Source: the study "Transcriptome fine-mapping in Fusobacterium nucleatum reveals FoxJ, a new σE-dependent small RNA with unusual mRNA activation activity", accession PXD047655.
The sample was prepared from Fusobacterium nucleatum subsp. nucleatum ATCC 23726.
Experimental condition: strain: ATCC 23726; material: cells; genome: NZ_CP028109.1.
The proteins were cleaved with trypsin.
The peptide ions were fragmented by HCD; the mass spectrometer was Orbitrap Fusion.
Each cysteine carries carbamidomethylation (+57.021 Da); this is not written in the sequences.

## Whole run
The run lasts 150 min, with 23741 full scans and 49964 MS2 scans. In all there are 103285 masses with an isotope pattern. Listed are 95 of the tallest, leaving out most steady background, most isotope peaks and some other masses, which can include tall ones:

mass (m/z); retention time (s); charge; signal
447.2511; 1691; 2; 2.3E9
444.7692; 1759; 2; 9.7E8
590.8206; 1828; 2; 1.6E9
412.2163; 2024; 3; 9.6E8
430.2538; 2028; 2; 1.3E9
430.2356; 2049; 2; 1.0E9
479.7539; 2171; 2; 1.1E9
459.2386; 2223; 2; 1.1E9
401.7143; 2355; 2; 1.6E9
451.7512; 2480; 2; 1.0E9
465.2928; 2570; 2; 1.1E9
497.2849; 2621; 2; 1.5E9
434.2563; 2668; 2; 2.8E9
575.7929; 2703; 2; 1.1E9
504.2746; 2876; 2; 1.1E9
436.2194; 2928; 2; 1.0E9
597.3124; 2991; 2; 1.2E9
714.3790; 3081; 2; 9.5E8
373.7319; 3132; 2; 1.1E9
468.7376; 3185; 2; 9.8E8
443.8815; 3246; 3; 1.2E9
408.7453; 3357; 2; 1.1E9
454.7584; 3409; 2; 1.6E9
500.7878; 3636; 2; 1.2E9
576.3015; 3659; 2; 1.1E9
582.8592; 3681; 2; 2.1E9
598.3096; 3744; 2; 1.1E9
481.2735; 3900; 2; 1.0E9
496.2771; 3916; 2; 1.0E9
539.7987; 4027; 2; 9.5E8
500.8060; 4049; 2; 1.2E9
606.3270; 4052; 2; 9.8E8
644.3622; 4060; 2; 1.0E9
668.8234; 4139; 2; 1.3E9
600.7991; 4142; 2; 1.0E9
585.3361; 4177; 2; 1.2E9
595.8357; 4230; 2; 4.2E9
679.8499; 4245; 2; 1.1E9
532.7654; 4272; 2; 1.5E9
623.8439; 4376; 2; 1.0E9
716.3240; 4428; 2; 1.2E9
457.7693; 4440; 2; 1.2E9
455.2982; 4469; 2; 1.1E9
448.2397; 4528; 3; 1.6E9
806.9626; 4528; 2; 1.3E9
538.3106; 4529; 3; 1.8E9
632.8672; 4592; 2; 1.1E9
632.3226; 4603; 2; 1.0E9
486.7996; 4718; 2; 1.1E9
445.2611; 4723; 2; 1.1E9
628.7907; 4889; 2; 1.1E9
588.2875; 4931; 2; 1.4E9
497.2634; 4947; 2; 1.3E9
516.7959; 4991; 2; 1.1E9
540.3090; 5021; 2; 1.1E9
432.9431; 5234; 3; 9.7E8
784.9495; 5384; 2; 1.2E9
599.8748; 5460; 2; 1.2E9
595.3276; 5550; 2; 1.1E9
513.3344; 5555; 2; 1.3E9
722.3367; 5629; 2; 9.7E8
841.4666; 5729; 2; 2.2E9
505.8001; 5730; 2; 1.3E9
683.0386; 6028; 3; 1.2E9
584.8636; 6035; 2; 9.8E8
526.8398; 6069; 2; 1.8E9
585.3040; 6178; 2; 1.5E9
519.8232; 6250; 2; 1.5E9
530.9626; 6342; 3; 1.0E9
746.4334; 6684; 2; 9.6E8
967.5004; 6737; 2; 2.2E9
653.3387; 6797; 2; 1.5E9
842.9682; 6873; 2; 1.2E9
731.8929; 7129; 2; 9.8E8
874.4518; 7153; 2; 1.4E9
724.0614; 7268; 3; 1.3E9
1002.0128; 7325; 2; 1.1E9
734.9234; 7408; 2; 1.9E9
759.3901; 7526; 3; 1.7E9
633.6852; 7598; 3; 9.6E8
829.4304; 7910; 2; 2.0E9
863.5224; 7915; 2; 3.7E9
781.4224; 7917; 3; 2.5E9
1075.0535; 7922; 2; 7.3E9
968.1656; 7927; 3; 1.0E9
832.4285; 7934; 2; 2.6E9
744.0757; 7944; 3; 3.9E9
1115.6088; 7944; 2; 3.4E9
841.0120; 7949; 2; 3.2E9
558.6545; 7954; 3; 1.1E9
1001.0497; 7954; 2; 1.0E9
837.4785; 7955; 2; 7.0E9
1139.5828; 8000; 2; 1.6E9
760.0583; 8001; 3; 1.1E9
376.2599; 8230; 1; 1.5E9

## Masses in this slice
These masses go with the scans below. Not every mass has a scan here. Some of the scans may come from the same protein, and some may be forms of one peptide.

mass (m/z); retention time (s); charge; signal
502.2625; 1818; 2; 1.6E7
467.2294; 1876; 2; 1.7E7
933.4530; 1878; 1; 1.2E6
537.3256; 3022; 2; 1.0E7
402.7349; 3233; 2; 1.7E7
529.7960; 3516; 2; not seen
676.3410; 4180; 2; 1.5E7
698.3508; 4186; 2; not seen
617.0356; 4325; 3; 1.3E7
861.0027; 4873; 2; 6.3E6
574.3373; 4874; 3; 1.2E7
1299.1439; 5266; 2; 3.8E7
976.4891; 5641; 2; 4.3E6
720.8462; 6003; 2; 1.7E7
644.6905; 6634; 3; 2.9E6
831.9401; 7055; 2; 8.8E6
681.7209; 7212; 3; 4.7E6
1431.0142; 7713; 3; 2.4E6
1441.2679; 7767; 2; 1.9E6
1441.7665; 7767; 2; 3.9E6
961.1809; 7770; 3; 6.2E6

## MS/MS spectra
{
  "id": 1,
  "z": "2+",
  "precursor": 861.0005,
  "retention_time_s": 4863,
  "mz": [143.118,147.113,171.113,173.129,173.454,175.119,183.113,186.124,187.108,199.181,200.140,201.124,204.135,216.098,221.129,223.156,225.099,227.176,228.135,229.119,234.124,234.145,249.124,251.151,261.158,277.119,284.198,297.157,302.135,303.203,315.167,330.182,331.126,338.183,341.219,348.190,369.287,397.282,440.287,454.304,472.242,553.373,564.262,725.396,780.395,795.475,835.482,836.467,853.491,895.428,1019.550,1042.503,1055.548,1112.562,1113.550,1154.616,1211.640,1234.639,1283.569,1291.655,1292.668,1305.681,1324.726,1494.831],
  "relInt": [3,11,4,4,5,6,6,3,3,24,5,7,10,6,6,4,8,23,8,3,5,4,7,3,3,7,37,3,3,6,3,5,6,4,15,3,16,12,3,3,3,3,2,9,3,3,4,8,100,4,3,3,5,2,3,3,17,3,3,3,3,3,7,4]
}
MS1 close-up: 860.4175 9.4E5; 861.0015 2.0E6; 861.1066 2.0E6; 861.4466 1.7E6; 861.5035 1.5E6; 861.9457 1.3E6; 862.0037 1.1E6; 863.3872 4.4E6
Peptide call: IIGLIGVSDPPRENIK
ID confidence: high
Lower-ranked matches: none
Source protein: Heavy metal translocating P-type ATPase (HMPREF0397_1123, D5RD38)
Marked peaks:
- 147.113: y1
- 853.491: y7
- 1055.548: y9
- 1154.616: y10
- 1211.640: y11
- 1324.726: y12
- 1494.831: y14
- 227.176: b2
- 284.198: b3
- 397.282: b4
- 835.482: y7-H2O
- 836.467: y7-NH3
- 199.181: a2
- 369.287: a4
- 143.118: int(IG-CO)
- 171.113: int(IG)
- 187.108: int(VS)
- 200.140: int(NI-CO)
- 228.135: int(NI)
- 302.135: int(VSD)
- 341.219: int(GLIG)

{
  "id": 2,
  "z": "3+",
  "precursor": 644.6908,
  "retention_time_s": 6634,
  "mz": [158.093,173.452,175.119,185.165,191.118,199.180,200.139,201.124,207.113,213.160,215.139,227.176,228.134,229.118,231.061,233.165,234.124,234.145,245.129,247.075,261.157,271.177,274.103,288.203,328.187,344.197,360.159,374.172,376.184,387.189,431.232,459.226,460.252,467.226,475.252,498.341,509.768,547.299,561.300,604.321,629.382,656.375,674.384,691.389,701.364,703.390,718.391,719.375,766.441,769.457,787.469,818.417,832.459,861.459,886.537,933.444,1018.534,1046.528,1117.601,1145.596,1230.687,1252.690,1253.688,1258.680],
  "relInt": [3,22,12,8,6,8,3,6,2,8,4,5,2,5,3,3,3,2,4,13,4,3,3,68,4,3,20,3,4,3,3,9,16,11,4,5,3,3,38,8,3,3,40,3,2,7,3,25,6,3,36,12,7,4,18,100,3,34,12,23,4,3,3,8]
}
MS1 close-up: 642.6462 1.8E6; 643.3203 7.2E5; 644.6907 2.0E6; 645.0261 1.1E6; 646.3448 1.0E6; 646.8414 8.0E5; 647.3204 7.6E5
Peptide call: LRNYGVDDIVLLTGDLR
ID confidence: high
Lower-ranked matches: none
Source protein: Heavy metal translocating P-type ATPase (HMPREF0397_1123, D5RD38)
Marked peaks:
- 175.119: y1
- 288.203: y2
- 460.252: y4
- 561.300: y5
- 674.384: y6
- 787.469: y7
- 886.537: y8
- 547.299: b4
- 604.321: b5
- 703.390: b6
- 818.417: b7
- 933.444: b8
- 467.226: b8^2
- 1046.528: b9
- 1145.596: b10
- 1258.680: b11
- 158.093: y1-NH3
- 271.177: y2-NH3
- 656.375: y6-H2O
- 769.457: y7-H2O
- 1018.534: a9
- 1117.601: a10
- 1230.687: a11
- 185.165: int(IV-CO)
- 199.180: int(LL-CO)
- 201.124: int(DI-CO)
- 213.160: int(IV)
- 215.139: int(LT)
- 227.176: int(LL)
- 229.118: int(DI)
- 231.061: int(DD)
- 274.103: int(TGD)
- 328.187: int(DIV)
- 387.189: int(LTGD)

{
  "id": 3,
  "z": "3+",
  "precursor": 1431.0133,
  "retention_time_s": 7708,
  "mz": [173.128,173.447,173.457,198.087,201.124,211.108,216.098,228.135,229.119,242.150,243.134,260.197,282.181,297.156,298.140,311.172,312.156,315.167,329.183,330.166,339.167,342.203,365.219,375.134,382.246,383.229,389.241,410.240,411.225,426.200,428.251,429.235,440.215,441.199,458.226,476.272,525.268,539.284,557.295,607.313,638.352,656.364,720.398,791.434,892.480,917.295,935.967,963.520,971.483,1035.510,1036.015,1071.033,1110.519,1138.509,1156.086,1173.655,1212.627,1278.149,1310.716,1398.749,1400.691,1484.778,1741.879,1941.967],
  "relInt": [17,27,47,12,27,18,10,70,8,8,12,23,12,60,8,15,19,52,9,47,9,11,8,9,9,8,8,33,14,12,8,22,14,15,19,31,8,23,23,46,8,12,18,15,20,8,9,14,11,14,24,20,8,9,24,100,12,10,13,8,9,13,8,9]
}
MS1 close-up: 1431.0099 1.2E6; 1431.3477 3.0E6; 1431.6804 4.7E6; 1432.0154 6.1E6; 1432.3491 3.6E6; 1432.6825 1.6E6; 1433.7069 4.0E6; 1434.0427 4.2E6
Peptide call: VQSIEVFDNNMSENEMIGLAGAAEEQSSHPLATAIMSEIK
ID confidence: high
Lower-ranked matches: none
Source protein: Heavy metal translocating P-type ATPase (HMPREF0397_1123, D5RD38)
Marked peaks:
- 260.197: y2
- 389.241: y3
- 476.272: y4
- 607.313: y5
- 720.398: y6
- 791.434: y7
- 892.480: y8
- 963.520: y9
- 1173.655: y11
- 1310.716: y12
- 1484.778: y14
- 1741.879: y16
- 935.967: y17^2
- 1941.967: y18
- 971.483: y18^2
- 1035.510: y20^2
- 1071.033: y21^2
- 1156.086: y23^2
- 1212.627: y24^2
- 1278.149: y25^2
- 228.135: b2
- 315.167: b3
- 428.251: b4
- 557.295: b5
- 656.364: b6
- 211.108: b2-NH3
- 297.156: b3-H2O
- 298.140: b3-NH3
- 410.240: b4-H2O
- 411.225: b4-NH3
- 539.284: b5-H2O
- 638.352: b6-H2O
- 173.128: int(SI-CO)
- 198.087: int(QS-H2O)
- 201.124: int(SI)
- 216.098: int(QS)
- 229.119: int(EV)
- 242.150: int(GLA)
- 243.134: int(IE)
- 282.181: int(PLA)
- 311.172: int(QSI-H2O)
- 312.156: int(SIE-H2O)
- 329.183: int(QSI)
- 330.166: int(SIE)
- 342.203: int(IEV)
- 375.134: int(NEM)
- 383.229: int(PLAT)
- 429.235: int(SIEV)
- 458.226: int(QSIE)
- 1036.015: y20^2 13C

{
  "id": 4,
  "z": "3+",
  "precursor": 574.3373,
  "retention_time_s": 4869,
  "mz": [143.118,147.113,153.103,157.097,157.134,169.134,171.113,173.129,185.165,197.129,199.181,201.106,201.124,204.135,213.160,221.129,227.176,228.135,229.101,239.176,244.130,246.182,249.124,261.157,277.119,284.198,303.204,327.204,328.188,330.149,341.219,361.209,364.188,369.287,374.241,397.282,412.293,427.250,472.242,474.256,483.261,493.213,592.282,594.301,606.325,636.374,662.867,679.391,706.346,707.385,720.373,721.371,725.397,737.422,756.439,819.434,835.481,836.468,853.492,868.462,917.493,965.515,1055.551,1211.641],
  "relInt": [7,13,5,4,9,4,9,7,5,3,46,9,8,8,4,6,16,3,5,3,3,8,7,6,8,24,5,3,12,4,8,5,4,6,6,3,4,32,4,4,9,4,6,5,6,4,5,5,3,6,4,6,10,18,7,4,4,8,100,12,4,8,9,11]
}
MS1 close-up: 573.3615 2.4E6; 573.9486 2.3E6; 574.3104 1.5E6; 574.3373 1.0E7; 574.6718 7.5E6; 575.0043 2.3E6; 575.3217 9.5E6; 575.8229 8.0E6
The same neutral mass as scan 1, in a different charge state and at about the same time. Recurring here: that scan's b2, b3, b4, y1, y7, y9 and y11.
Peptide call: IIGLIGVSDPPRENIK
ID confidence: high
Lower-ranked matches: none
Source protein: Heavy metal translocating P-type ATPase (HMPREF0397_1123, D5RD38)
Marked peaks:
- 147.113: y1
- 374.241: y3
- 756.439: y6
- 853.492: y7
- 427.250: y7^2
- 1055.551: y9
- 1211.641: y11
- 606.325: y11^2
- 662.867: y12^2
- 227.176: b2
- 284.198: b3
- 397.282: b4
- 835.481: y7-H2O
- 836.468: y7-NH3
- 199.181: a2
- 369.287: a4
- 143.118: int(IG-CO)
- 157.097: int(GV)
- 171.113: int(IG)
- 228.135: int(NI)
- 244.130: int(GVS)
- 341.219: int(GLIG)
- 594.301: int(PPREN)
- 707.385: int(PPRENI)
Another precursor seems to contribute: ALPMTYVINK, 2+, precursor 575.32. Ions: y2 261.157, y5 636.374, y6 737.422, y7 868.462, y8 965.515

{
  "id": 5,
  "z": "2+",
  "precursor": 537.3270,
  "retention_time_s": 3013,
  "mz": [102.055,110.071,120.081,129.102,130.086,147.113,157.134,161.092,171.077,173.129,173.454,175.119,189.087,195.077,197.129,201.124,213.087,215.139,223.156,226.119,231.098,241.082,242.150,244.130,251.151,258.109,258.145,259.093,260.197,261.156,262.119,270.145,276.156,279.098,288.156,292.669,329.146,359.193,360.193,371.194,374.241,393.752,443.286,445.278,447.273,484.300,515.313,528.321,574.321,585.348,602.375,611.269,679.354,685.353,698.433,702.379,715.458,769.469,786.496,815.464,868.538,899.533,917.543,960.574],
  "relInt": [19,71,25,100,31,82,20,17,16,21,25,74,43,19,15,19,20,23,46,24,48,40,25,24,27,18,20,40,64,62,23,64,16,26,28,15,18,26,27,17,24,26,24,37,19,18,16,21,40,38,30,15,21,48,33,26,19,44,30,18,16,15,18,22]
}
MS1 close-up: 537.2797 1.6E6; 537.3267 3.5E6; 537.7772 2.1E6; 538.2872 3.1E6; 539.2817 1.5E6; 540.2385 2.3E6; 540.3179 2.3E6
Peptide call: STVALTGIRR
ID confidence: high
Lower-ranked matches: none
Source protein: Heavy metal translocating P-type ATPase (HMPREF0397_1123, D5RD38)
Marked peaks:
- 175.119: y1
- 602.375: y5
- 715.458: y6
- 786.496: y7
- 393.752: y7^2
- 443.286: y8^2
- 189.087: b2
- 288.156: b3
- 359.193: b4
- 899.533: b9
- 484.300: y4-NH3
- 585.348: y5-NH3
- 698.433: y6-NH3
- 769.469: y7-NH3
- 868.538: y8-NH3
- 171.077: b2-H2O
- 270.145: b3-H2O
- 161.092: a2
- 528.321: precursor-H2O^2

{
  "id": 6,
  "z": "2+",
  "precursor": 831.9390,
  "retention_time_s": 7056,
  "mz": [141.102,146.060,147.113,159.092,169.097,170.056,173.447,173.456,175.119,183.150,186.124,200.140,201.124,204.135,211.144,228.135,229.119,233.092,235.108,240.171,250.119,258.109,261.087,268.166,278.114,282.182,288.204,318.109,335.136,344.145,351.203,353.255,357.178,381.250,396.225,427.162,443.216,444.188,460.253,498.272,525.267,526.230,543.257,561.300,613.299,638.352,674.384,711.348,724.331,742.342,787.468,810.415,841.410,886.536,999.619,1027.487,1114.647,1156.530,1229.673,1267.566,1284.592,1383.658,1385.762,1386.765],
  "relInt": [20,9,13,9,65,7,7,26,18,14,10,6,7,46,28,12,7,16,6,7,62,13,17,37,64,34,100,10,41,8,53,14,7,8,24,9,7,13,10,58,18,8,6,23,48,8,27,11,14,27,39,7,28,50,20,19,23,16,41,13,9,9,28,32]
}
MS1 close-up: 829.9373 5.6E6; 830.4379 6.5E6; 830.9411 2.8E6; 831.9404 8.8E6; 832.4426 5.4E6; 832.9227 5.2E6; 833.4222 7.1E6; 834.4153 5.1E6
Compared with scan 2, the neutral mass is about 269.19 Da lighter. Shared peaks include scan 2's y1, y2, y4, y5, y6, y7 and y8. Shifted by that mass: scan 2's b4 to 278.114 (b2 here), b5 to 335.136 (b3 here).
Peptide call: NYGVDDIVLLTGDLR
ID confidence: high
Lower-ranked matches: none
Source protein: Heavy metal translocating P-type ATPase (HMPREF0397_1123, D5RD38)
Marked peaks:
- 175.119: y1
- 288.204: y2
- 460.253: y4
- 561.300: y5
- 674.384: y6
- 787.468: y7
- 886.536: y8
- 999.619: y9
- 1114.647: y10
- 1229.673: y11
- 1385.762: y13
- 278.114: b2
- 335.136: b3
- 261.087: b2-NH3
- 318.109: b3-NH3
- 250.119: a2
- 201.124: int(DI-CO)
- 229.119: int(DI)
- 344.145: int(DDI)
- 443.216: int(VDDI)
- 1386.765: y13 13C

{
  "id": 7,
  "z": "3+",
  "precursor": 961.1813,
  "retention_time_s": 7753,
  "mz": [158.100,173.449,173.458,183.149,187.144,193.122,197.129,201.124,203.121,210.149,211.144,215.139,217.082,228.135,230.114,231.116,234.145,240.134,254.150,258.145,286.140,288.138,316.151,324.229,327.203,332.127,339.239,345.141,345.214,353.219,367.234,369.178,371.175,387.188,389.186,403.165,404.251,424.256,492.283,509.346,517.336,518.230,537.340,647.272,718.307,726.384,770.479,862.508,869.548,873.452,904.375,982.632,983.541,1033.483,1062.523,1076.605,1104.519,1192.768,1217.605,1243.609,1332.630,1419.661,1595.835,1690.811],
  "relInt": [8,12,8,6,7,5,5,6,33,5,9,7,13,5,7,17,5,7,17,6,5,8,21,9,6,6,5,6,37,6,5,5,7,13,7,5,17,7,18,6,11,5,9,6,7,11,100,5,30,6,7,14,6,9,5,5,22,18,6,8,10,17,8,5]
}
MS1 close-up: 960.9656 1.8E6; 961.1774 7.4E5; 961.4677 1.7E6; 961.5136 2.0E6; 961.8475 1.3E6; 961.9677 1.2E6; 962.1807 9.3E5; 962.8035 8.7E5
Peptide call: TDVAMEAADITITQDNPLLVPGVIGLSK
ID confidence: high
Lower-ranked matches: none
Source protein: Heavy metal translocating P-type ATPase (HMPREF0397_1123, D5RD38)
Marked peaks:
- 234.145: y2
- 404.251: y4
- 517.336: y5
- 770.479: y8
- 869.548: y9
- 982.632: y10
- 1192.768: y12
- 217.082: b2
- 316.151: b3
- 387.188: b4
- 518.230: b5
- 647.272: b6
- 718.307: b7
- 904.375: b9
- 1332.630: b13
- 369.178: b4-H2O
- 240.134: int(GLS-H2O)
- 254.150: int(VPG)
- 258.145: int(GLS)
- 286.140: int(DVA)
- 324.229: int(PLL)
- 327.203: int(GVIG)
- 332.127: int(AME)
- 345.141: int(TQD)
- 353.219: int(VPGV)
- 367.234: int(LVPG)
- 403.165: int(AMEA)
- 424.256: int(PGVIG)
- 537.340: int(PGVIGL)
Another precursor seems to contribute: MVGTLSDIACFSFFPTK, 2+, precursor 960.97. Ions: b2 231.116, b3 288.138, y3 345.214, b4 389.186, y4 492.283, y6 726.384, y7 873.452, y8 1033.483, y9 1104.519, y10 1217.605, y12 1419.661, y15 1690.811

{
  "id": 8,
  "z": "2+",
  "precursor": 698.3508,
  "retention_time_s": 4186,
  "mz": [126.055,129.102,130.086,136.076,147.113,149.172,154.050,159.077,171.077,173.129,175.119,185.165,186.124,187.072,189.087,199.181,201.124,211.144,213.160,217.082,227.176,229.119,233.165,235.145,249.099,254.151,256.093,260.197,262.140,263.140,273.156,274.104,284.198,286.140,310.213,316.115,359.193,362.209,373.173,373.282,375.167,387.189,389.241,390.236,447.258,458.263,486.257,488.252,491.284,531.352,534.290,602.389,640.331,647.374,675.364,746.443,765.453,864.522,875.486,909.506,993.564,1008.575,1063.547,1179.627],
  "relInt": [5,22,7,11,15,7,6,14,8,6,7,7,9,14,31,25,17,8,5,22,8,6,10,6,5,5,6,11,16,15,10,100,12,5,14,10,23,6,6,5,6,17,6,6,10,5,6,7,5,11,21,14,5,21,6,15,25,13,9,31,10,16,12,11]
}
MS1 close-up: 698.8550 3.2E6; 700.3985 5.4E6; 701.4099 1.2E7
Peptide call: SEGEEVYAGTIIK
ID confidence: fairly high
Lower-ranked matches: none
Source protein: Heavy metal translocating P-type ATPase (HMPREF0397_1123, D5RD38)
Marked peaks:
- 147.113: y1
- 260.197: y2
- 373.282: y3
- 531.352: y5
- 602.389: y6
- 765.453: y7
- 864.522: y8
- 993.564: y9
- 1179.627: y11
- 217.082: b2
- 274.104: b3
- 129.102: y1-H2O
- 130.086: y1-NH3
- 256.093: b3-H2O
- 189.087: a2
- 316.115: int(EGE)
- 136.076: imm(Y)
Another precursor seems to contribute: TGDIVYVISGKDK, 2+, precursor 697.88. Ions: b2 159.077, y2 262.140, b4 387.189, y3 390.236, y4 447.258, b5 486.257, y5 534.290, y6 647.374, y7 746.443, y8 909.506, y9 1008.575

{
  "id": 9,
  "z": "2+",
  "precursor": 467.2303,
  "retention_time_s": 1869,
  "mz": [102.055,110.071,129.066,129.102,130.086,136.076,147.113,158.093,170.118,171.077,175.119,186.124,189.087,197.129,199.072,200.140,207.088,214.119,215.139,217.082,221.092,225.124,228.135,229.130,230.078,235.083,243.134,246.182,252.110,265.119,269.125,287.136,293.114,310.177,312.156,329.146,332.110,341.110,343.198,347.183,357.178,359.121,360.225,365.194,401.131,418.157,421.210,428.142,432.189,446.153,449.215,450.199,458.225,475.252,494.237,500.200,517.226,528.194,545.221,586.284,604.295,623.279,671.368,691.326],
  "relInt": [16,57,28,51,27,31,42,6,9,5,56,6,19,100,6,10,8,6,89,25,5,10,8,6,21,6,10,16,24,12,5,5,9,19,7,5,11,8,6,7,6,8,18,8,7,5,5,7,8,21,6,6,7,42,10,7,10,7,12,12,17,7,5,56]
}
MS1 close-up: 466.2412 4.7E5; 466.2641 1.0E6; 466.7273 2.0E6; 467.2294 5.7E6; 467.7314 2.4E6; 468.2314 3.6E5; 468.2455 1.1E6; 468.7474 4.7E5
Peptide call: EISEDNVK
ID confidence: high
Lower-ranked matches: none
Source protein: Heavy metal translocating P-type ATPase (HMPREF0397_1123, D5RD38)
Marked peaks:
- 147.113: y1
- 246.182: y2
- 360.225: y3
- 475.252: y4
- 604.295: y5
- 691.326: y6
- 243.134: b2
- 129.102: y1-H2O
- 130.086: y1-NH3
- 343.198: y3-NH3
- 586.284: y5-H2O
- 225.124: b2-H2O
- 312.156: b3-H2O
- 102.055: a1
- 215.139: a2
- 458.225: precursor-H2O^2
- 329.146: int(DNV)
- 332.110: int(SED)
- 341.110: int(EDN-H2O)
- 359.121: int(EDN)
- 446.153: int(SEDN)

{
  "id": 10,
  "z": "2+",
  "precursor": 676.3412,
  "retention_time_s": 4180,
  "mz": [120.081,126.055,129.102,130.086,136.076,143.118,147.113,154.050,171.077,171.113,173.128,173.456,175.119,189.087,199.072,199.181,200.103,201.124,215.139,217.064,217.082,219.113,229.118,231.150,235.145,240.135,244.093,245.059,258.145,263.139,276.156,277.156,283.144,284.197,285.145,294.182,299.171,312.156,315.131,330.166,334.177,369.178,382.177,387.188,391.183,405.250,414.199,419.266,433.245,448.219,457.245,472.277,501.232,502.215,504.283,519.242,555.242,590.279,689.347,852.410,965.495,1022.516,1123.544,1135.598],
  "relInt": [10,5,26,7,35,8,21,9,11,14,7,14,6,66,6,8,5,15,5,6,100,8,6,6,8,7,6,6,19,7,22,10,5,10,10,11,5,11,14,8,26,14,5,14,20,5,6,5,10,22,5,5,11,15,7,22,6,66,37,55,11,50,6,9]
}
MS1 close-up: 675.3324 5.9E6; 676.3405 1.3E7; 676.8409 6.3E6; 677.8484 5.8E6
Peptide call: SEIGLYVAQDEK
ID confidence: high
Lower-ranked matches: none
Source protein: Heavy metal translocating P-type ATPase (HMPREF0397_1123, D5RD38)
Marked peaks:
- 147.113: y1
- 276.156: y2
- 391.183: y3
- 519.242: y4
- 590.279: y5
- 689.347: y6
- 852.410: y7
- 965.495: y8
- 1022.516: y9
- 1135.598: y10
- 217.082: b2
- 330.166: b3
- 387.188: b4
- 129.102: y1-H2O
- 130.086: y1-NH3
- 258.145: y2-H2O
- 501.232: y4-H2O
- 502.215: y4-NH3
- 199.072: b2-H2O
- 312.156: b3-H2O
- 369.178: b4-H2O
- 189.087: a2
- 143.118: int(IG-CO)
- 171.113: int(IG)
- 200.103: int(AQ)
- 235.145: int(YV-CO)
- 244.093: int(QD)
- 263.139: int(YV)
- 277.156: int(LY)
- 284.197: int(IGL)
- 299.171: int(VAQ)
- 315.131: int(AQD)
- 334.177: int(GLY)
- 414.199: int(VAQD)
- 433.245: int(GLYV)
- 136.076: imm(Y)

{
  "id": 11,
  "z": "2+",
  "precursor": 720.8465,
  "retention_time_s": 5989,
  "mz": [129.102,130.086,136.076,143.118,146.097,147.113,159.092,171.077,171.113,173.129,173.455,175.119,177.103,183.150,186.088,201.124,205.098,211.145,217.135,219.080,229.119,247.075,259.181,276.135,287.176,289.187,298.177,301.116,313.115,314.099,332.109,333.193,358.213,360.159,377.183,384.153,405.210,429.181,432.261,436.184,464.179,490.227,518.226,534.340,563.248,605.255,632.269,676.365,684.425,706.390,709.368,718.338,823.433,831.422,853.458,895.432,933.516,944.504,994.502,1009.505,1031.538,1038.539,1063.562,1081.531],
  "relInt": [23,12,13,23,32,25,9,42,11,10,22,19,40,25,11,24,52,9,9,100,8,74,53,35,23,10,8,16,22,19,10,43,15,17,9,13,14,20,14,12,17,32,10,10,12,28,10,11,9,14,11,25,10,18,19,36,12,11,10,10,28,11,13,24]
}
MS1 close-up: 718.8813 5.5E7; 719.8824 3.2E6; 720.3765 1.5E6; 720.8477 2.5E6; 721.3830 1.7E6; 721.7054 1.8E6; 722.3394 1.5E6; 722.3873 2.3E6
Peptide call: DMLSVGENYVWK
ID confidence: high
Lower-ranked matches: none
Source protein: Heavy metal translocating P-type ATPase (HMPREF0397_1123, D5RD38)
Marked peaks:
- 147.113: y1
- 333.193: y2
- 432.261: y3
- 709.368: y5
- 895.432: y7
- 994.502: y8
- 1081.531: y9
- 247.075: b2
- 360.159: b3
- 129.102: y1-H2O
- 130.086: y1-NH3
- 429.181: b4-H2O
- 219.080: a2
- 301.116: int(GEN)
- 377.183: int(NYV)
- 464.179: int(GENY)
- 136.076: imm(Y)
- 159.092: imm(W)

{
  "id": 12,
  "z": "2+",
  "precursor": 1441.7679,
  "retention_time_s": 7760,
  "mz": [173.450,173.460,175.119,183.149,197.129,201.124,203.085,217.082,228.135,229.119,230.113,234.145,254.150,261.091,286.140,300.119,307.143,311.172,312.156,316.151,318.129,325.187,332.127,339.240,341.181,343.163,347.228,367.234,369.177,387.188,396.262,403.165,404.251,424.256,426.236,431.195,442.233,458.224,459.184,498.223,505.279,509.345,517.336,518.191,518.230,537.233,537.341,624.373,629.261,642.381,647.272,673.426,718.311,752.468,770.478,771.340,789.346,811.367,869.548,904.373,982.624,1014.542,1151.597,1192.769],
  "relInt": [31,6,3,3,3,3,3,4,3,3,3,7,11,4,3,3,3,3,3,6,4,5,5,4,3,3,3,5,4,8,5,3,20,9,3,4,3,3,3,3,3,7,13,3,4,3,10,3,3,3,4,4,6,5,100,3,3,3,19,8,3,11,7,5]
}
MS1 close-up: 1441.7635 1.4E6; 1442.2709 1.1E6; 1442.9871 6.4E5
Peptide call: TDVAMEAADITITQDNPLLVPGVIGLSK via the M+1 peak
ID confidence: fairly high
Lower-ranked matches: none
Source protein: Heavy metal translocating P-type ATPase (HMPREF0397_1123, D5RD38)
Marked peaks:
- 234.145: y2
- 347.228: y3
- 404.251: y4
- 517.336: y5
- 673.426: y7
- 770.478: y8
- 869.548: y9
- 982.624: y10
- 1192.769: y12
- 217.082: b2
- 316.151: b3
- 387.188: b4
- 518.230: b5
- 647.272: b6
- 718.311: b7
- 789.346: b8
- 904.373: b9
- 752.468: y8-H2O
- 369.177: b4-H2O
- 629.261: b6-H2O
- 771.340: b8-H2O
- 197.129: int(VP)
- 201.124: int(LS)
- 203.085: int(AM)
- 229.119: int(DI)
- 230.113: int(TQ)
- 254.150: int(VPG)
- 261.091: int(ME)
- 286.140: int(DVA)
- 325.187: int(NPL)
- 332.127: int(AME)
- 367.234: int(LVPG)
- 403.165: int(AMEA)
- 424.256: int(PGVIG)
- 431.195: int(VAME)
- 458.224: int(ITQD)
- 459.184: int(TQDN)
- 537.341: int(PGVIGL)

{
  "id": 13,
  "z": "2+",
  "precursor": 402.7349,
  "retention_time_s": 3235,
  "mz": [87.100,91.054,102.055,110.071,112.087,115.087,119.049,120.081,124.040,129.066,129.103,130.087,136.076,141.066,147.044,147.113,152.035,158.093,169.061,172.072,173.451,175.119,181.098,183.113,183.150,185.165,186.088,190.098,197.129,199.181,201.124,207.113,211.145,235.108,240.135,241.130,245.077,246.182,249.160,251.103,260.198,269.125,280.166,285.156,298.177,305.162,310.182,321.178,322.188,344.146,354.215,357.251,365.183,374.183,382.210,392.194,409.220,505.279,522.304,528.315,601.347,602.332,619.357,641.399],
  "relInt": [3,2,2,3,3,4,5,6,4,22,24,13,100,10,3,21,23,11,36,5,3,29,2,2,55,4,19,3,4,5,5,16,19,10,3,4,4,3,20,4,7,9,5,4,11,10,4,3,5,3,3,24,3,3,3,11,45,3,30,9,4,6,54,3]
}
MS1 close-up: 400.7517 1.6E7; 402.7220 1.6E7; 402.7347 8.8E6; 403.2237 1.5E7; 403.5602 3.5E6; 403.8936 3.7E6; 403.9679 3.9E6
Peptide call: YIGNPLK
ID confidence: high
Lower-ranked matches: none
Source protein: Heavy metal translocating P-type ATPase (HMPREF0397_1123, D5RD38)
Marked peaks:
- 147.113: y1
- 260.198: y2
- 357.251: y3
- 528.315: y5
- 641.399: y6
- 129.103: y1-H2O
- 130.087: y1-NH3
- 249.160: a2
- 269.125: int(GNP)
- 285.156: int(IGN)
- 382.210: int(IGNP)
- 136.076: imm(Y)

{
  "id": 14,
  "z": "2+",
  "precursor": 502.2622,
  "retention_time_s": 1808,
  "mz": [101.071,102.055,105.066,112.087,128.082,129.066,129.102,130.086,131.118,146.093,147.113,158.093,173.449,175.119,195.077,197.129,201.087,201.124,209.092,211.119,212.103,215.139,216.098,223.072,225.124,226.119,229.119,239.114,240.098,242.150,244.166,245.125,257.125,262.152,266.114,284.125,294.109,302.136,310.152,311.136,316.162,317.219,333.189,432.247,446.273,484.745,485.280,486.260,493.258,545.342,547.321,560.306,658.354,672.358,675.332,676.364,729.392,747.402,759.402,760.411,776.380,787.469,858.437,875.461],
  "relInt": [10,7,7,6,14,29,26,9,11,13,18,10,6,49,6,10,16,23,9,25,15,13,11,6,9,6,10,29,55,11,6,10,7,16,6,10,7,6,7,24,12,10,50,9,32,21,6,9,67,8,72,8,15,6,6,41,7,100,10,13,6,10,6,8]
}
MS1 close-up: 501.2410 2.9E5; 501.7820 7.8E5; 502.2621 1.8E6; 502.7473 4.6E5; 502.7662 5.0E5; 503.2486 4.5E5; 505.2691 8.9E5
Peptide call: QQAETIASR
ID confidence: high
Lower-ranked matches: none
Source protein: Heavy metal translocating P-type ATPase (HMPREF0397_1123, D5RD38)
Marked peaks:
- 175.119: y1
- 262.152: y2
- 333.189: y3
- 446.273: y4
- 547.321: y5
- 676.364: y6
- 747.402: y7
- 875.461: y8
- 257.125: b2
- 158.093: y1-NH3
- 245.125: y2-NH3
- 316.162: y3-NH3
- 658.354: y6-H2O
- 729.392: y7-H2O
- 858.437: y8-NH3
- 239.114: b2-H2O
- 240.098: b2-NH3
- 310.152: b3-H2O
- 311.136: b3-NH3
- 101.071: a1
- 493.258: precursor-H2O^2
- 197.129: int(TI-H2O)
- 201.087: int(AE)
- 215.139: int(TI)
- 284.125: int(AET-H2O)
- 302.136: int(AET)
- 102.055: imm(E)
- 112.087: imm(R-NH3)

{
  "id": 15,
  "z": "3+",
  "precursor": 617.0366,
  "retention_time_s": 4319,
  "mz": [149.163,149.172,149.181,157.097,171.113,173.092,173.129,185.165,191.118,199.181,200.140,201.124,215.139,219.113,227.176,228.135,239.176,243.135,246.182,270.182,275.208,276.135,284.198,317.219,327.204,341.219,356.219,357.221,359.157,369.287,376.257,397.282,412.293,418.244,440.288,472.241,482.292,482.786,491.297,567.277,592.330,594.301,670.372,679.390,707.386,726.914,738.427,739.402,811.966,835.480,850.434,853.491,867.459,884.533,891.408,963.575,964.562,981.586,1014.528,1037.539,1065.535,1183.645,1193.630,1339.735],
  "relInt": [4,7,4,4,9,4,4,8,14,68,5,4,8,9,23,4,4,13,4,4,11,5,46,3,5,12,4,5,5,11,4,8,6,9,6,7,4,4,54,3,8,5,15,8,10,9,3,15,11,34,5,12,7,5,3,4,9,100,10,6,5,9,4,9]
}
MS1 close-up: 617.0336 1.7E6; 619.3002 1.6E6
Against scan 4, this peptide measures about 128.10 Da heavier. Recurring here: scan 4's b2, b3 and b4. Shifted by that mass, divided by the ion's charge: that scan's y1 to 275.208 (y2 here), y6 to 884.533 (y7 here), y7 to 981.586 (y8 here), y7^2 to 491.297 (y8^2 here), y9 to 1183.645 (y10 here).
Peptide call: IIGLIGVSDPPRENIKK
ID confidence: high
Lower-ranked matches: none
Source protein: Heavy metal translocating P-type ATPase (HMPREF0397_1123, D5RD38)
Marked peaks:
- 275.208: y2
- 884.533: y7
- 981.586: y8
- 491.297: y8^2
- 1183.645: y10
- 592.330: y10^2
- 1339.735: y12
- 670.372: y12^2
- 726.914: y13^2
- 811.966: y15^2
- 227.176: b2
- 284.198: b3
- 397.282: b4
- 963.575: y8-H2O
- 964.562: y8-NH3
- 482.292: y8-H2O^2
- 482.786: y8-NH3^2
- 199.181: a2
- 369.287: a4
- 157.097: int(GV)
- 171.113: int(IG)
- 200.140: int(NI-CO)
- 228.135: int(NI)
- 270.182: int(IGV)
- 341.219: int(GLIG)
- 359.157: int(GVSD)
- 594.301: int(PPREN)
- 707.386: int(PPRENI)
- 738.427: int(PRENIK)

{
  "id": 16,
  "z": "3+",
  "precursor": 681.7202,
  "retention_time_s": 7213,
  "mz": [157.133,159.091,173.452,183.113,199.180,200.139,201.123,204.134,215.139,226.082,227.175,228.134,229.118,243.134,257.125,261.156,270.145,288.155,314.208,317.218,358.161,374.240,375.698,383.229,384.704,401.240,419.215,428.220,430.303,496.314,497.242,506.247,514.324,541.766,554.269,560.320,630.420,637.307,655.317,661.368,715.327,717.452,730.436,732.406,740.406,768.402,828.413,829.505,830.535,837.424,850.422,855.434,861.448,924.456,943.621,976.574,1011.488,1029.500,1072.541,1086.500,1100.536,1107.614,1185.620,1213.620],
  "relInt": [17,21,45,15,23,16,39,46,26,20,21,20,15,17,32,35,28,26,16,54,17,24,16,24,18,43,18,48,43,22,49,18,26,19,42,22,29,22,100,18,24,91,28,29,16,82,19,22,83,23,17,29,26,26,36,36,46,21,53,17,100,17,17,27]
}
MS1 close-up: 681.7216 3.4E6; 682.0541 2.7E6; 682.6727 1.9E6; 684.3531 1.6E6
Peptide call: RPNADTLSSSAIISSILLGK
ID confidence: high
Lower-ranked matches: none
Source protein: Heavy metal translocating P-type ATPase (HMPREF0397_1123, D5RD38)
Marked peaks:
- 204.134: y2
- 317.218: y3
- 430.303: y4
- 630.420: y6
- 717.452: y7
- 830.535: y8
- 943.621: y9
- 554.269: b5
- 655.317: b6
- 768.402: b7
- 384.704: b7^2
- 855.434: b8
- 428.220: b8^2
- 1029.500: b10
- 1100.536: b11
- 1213.620: b12
- 637.307: b6-H2O
- 375.698: b7-H2O^2
- 837.424: b8-H2O
- 419.215: b8-H2O^2
- 924.456: b9-H2O
- 1011.488: b10-H2O
- 506.247: b10-H2O^2
- 541.766: b11-H2O^2
- 740.406: a7
- 1072.541: a11
- 1185.620: a12
- 183.113: int(LS-H2O)
- 199.180: int(II-CO)
- 201.123: int(LS)
- 215.139: int(TL)
- 227.175: int(II)
- 270.145: int(LSS-H2O)
- 288.155: int(LSS)
- 314.208: int(IIS)
- 401.240: int(IISS)
Another precursor seems to contribute: AGQMFVLEDLIK, 2+, precursor 682.37. Ions: b3 257.125, y6 730.436, y7 829.505, y8 976.574, y9 1107.614

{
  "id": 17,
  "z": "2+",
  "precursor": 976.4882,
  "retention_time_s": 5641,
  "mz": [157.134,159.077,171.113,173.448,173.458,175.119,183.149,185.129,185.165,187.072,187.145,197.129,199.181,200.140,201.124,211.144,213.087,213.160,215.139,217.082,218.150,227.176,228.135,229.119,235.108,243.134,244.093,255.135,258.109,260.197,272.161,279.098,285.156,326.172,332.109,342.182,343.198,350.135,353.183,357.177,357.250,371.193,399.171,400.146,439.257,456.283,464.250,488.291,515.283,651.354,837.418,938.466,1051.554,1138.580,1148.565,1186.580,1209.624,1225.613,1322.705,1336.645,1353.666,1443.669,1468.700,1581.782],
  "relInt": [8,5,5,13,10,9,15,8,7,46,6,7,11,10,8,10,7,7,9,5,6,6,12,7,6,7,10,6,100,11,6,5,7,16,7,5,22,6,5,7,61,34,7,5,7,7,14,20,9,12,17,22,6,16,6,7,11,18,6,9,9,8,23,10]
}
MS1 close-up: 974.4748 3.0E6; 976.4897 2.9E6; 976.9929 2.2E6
Peptide call: GEALIDQSSITGEYMPIK
ID confidence: high
Lower-ranked matches: none
Source protein: Heavy metal translocating P-type ATPase (HMPREF0397_1123, D5RD38)
Marked peaks:
- 260.197: y2
- 357.250: y3
- 488.291: y4
- 651.354: y5
- 837.418: y7
- 938.466: y8
- 1051.554: y9
- 1138.580: y10
- 1225.613: y11
- 1353.666: y12
- 1468.700: y13
- 1581.782: y14
- 187.072: b2
- 258.109: b3
- 371.193: b4
- 1336.645: y12-NH3
- 353.183: b4-H2O
- 159.077: a2
- 343.198: a4
- 157.134: int(AL-CO)
- 183.149: int(PI-CO)
- 185.129: int(AL)
- 187.145: int(IT-CO)
- 197.129: int(IT-H2O)
- 199.181: int(LI-CO)
- 201.124: int(SI)
- 211.144: int(PI)
- 215.139: int(IT)
- 227.176: int(LI)
- 229.119: int(ID)
- 244.093: int(DQ)
- 272.161: int(ITG)
- 350.135: int(GEY)
- 357.177: int(IDQ)

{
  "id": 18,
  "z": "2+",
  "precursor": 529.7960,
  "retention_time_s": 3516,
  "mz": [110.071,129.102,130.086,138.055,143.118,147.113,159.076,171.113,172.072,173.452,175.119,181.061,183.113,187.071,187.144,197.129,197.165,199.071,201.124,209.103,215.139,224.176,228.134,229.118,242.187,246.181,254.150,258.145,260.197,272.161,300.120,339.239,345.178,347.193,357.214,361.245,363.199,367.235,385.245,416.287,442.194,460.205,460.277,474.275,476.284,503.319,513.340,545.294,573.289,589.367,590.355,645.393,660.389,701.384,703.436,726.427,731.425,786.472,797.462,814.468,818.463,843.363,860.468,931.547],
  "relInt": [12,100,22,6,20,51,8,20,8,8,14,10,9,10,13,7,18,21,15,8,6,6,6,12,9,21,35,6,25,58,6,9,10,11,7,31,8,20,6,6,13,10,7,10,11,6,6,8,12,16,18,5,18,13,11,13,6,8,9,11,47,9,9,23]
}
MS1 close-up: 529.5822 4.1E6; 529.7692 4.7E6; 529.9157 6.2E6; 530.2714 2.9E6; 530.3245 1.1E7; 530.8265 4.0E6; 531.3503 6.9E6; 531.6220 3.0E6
Peptide call: NGNISIIAEK
ID confidence: fairly high
Lower-ranked matches: none
Source protein: Heavy metal translocating P-type ATPase (HMPREF0397_1123, D5RD38)
Marked peaks:
- 147.113: y1
- 347.193: y3
- 460.277: y4
- 660.389: y6
- 172.072: b2
- 129.102: y1-H2O
- 130.086: y1-NH3
- 258.145: y2-H2O
Another precursor seems to contribute: KIDISSGIVK, 2+, precursor 530.32. Ions: b2 242.187, y2 246.181, b3 357.214, y4 416.287, y5 503.319, y6 590.355, b7 701.384, y7 703.436, b8 814.468, y8 818.463, y9 931.547

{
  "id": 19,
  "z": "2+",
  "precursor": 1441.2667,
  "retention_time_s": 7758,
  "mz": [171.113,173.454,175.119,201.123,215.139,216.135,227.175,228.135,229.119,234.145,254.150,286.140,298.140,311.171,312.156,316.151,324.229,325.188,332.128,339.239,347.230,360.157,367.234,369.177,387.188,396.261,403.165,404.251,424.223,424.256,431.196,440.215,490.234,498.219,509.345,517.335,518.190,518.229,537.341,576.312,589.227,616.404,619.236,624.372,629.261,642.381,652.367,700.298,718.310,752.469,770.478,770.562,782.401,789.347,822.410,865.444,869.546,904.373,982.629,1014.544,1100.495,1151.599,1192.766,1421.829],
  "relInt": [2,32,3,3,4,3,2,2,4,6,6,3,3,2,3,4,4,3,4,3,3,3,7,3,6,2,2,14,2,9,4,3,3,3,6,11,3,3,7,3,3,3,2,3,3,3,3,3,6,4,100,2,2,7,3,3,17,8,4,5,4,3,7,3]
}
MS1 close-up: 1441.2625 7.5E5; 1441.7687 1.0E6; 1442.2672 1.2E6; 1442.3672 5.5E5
The same neutral mass as scan 7, at another charge and at about the same time. Shared peaks include scan 7's b9, y2, y4, y5, y8, y9, y10 and y12.
Peptide call: TDVAMEAADITITQDNPLLVPGVIGLSK
ID confidence: high
Lower-ranked matches: none
Source protein: Heavy metal translocating P-type ATPase (HMPREF0397_1123, D5RD38)
Marked peaks:
- 234.145: y2
- 347.230: y3
- 404.251: y4
- 517.335: y5
- 616.404: y6
- 770.478: y8
- 869.546: y9
- 982.629: y10
- 1192.766: y12
- 1421.829: y14
- 316.151: b3
- 387.188: b4
- 518.229: b5
- 718.310: b7
- 789.347: b8
- 904.373: b9
- 216.135: y2-H2O
- 752.469: y8-H2O
- 298.140: b3-H2O
- 369.177: b4-H2O
- 629.261: b6-H2O
- 700.298: b7-H2O
- 1100.495: b11-H2O
- 490.234: a5
- 171.113: int(VA)
- 201.123: int(LS)
- 215.139: int(IT)
- 227.175: int(LL)
- 229.119: int(DI)
- 254.150: int(VPG)
- 286.140: int(DVA)
- 324.229: int(PLL)
- 325.188: int(NPL)
- 332.128: int(AME)
- 367.234: int(LVPG)
- 403.165: int(AMEA)
- 424.256: int(PGVIG)
- 431.196: int(VAME)
- 440.215: int(DNPL)
- 537.341: int(PGVIGL)

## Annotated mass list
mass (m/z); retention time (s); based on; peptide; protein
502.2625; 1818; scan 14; QQAETIASR; Heavy metal translocating P-type ATPase (D5RD38)
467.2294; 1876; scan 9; EISEDNVK; Heavy metal translocating P-type ATPase (D5RD38)
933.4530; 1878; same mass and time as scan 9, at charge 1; EISEDNVK; Heavy metal translocating P-type ATPase (D5RD38)
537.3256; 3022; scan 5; STVALTGIRR; Heavy metal translocating P-type ATPase (D5RD38)
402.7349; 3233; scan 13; YIGNPLK; Heavy metal translocating P-type ATPase (D5RD38)
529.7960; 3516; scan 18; NGNISIIAEK; Heavy metal translocating P-type ATPase (D5RD38)
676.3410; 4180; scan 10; SEIGLYVAQDEK; Heavy metal translocating P-type ATPase (D5RD38)
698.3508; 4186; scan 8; SEGEEVYAGTIIK; Heavy metal translocating P-type ATPase (D5RD38)
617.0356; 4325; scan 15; IIGLIGVSDPPRENIKK; Heavy metal translocating P-type ATPase (D5RD38)
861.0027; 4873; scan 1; IIGLIGVSDPPRENIK; Heavy metal translocating P-type ATPase (D5RD38)
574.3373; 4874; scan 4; IIGLIGVSDPPRENIK; Heavy metal translocating P-type ATPase (D5RD38)
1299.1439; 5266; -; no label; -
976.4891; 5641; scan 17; GEALIDQSSITGEYMPIK; Heavy metal translocating P-type ATPase (D5RD38)
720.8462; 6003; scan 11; DMLSVGENYVWK; Heavy metal translocating P-type ATPase (D5RD38)
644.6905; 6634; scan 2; LRNYGVDDIVLLTGDLR; Heavy metal translocating P-type ATPase (D5RD38)
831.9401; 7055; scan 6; NYGVDDIVLLTGDLR; Heavy metal translocating P-type ATPase (D5RD38)
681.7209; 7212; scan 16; RPNADTLSSSAIISSILLGK; Heavy metal translocating P-type ATPase (D5RD38)
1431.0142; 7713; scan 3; VQSIEVFDNNMSENEMIGLAGAAEEQSSHPLATAIMSEIK; Heavy metal translocating P-type ATPase (D5RD38)
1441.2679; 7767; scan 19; TDVAMEAADITITQDNPLLVPGVIGLSK; Heavy metal translocating P-type ATPase (D5RD38)
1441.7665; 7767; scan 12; TDVAMEAADITITQDNPLLVPGVIGLSK via the M+1 peak; Heavy metal translocating P-type ATPase (D5RD38)
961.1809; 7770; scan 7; TDVAMEAADITITQDNPLLVPGVIGLSK; Heavy metal translocating P-type ATPase (D5RD38)

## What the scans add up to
- Scans 1, 2, 3, 4, 5, 6, 7, 8, 9, 10, 11, 12, 13, 14, 15, 16, 17, 18 and 19: 16 peptides of Heavy metal translocating P-type ATPase (HMPREF0397_1123, D5RD38). These scans cover residues 28-34, 135-144, 173-192, 223-242, 272-289, 291-313, 433-472, 534-562, 567-592 and 648-675 of its 735 residues.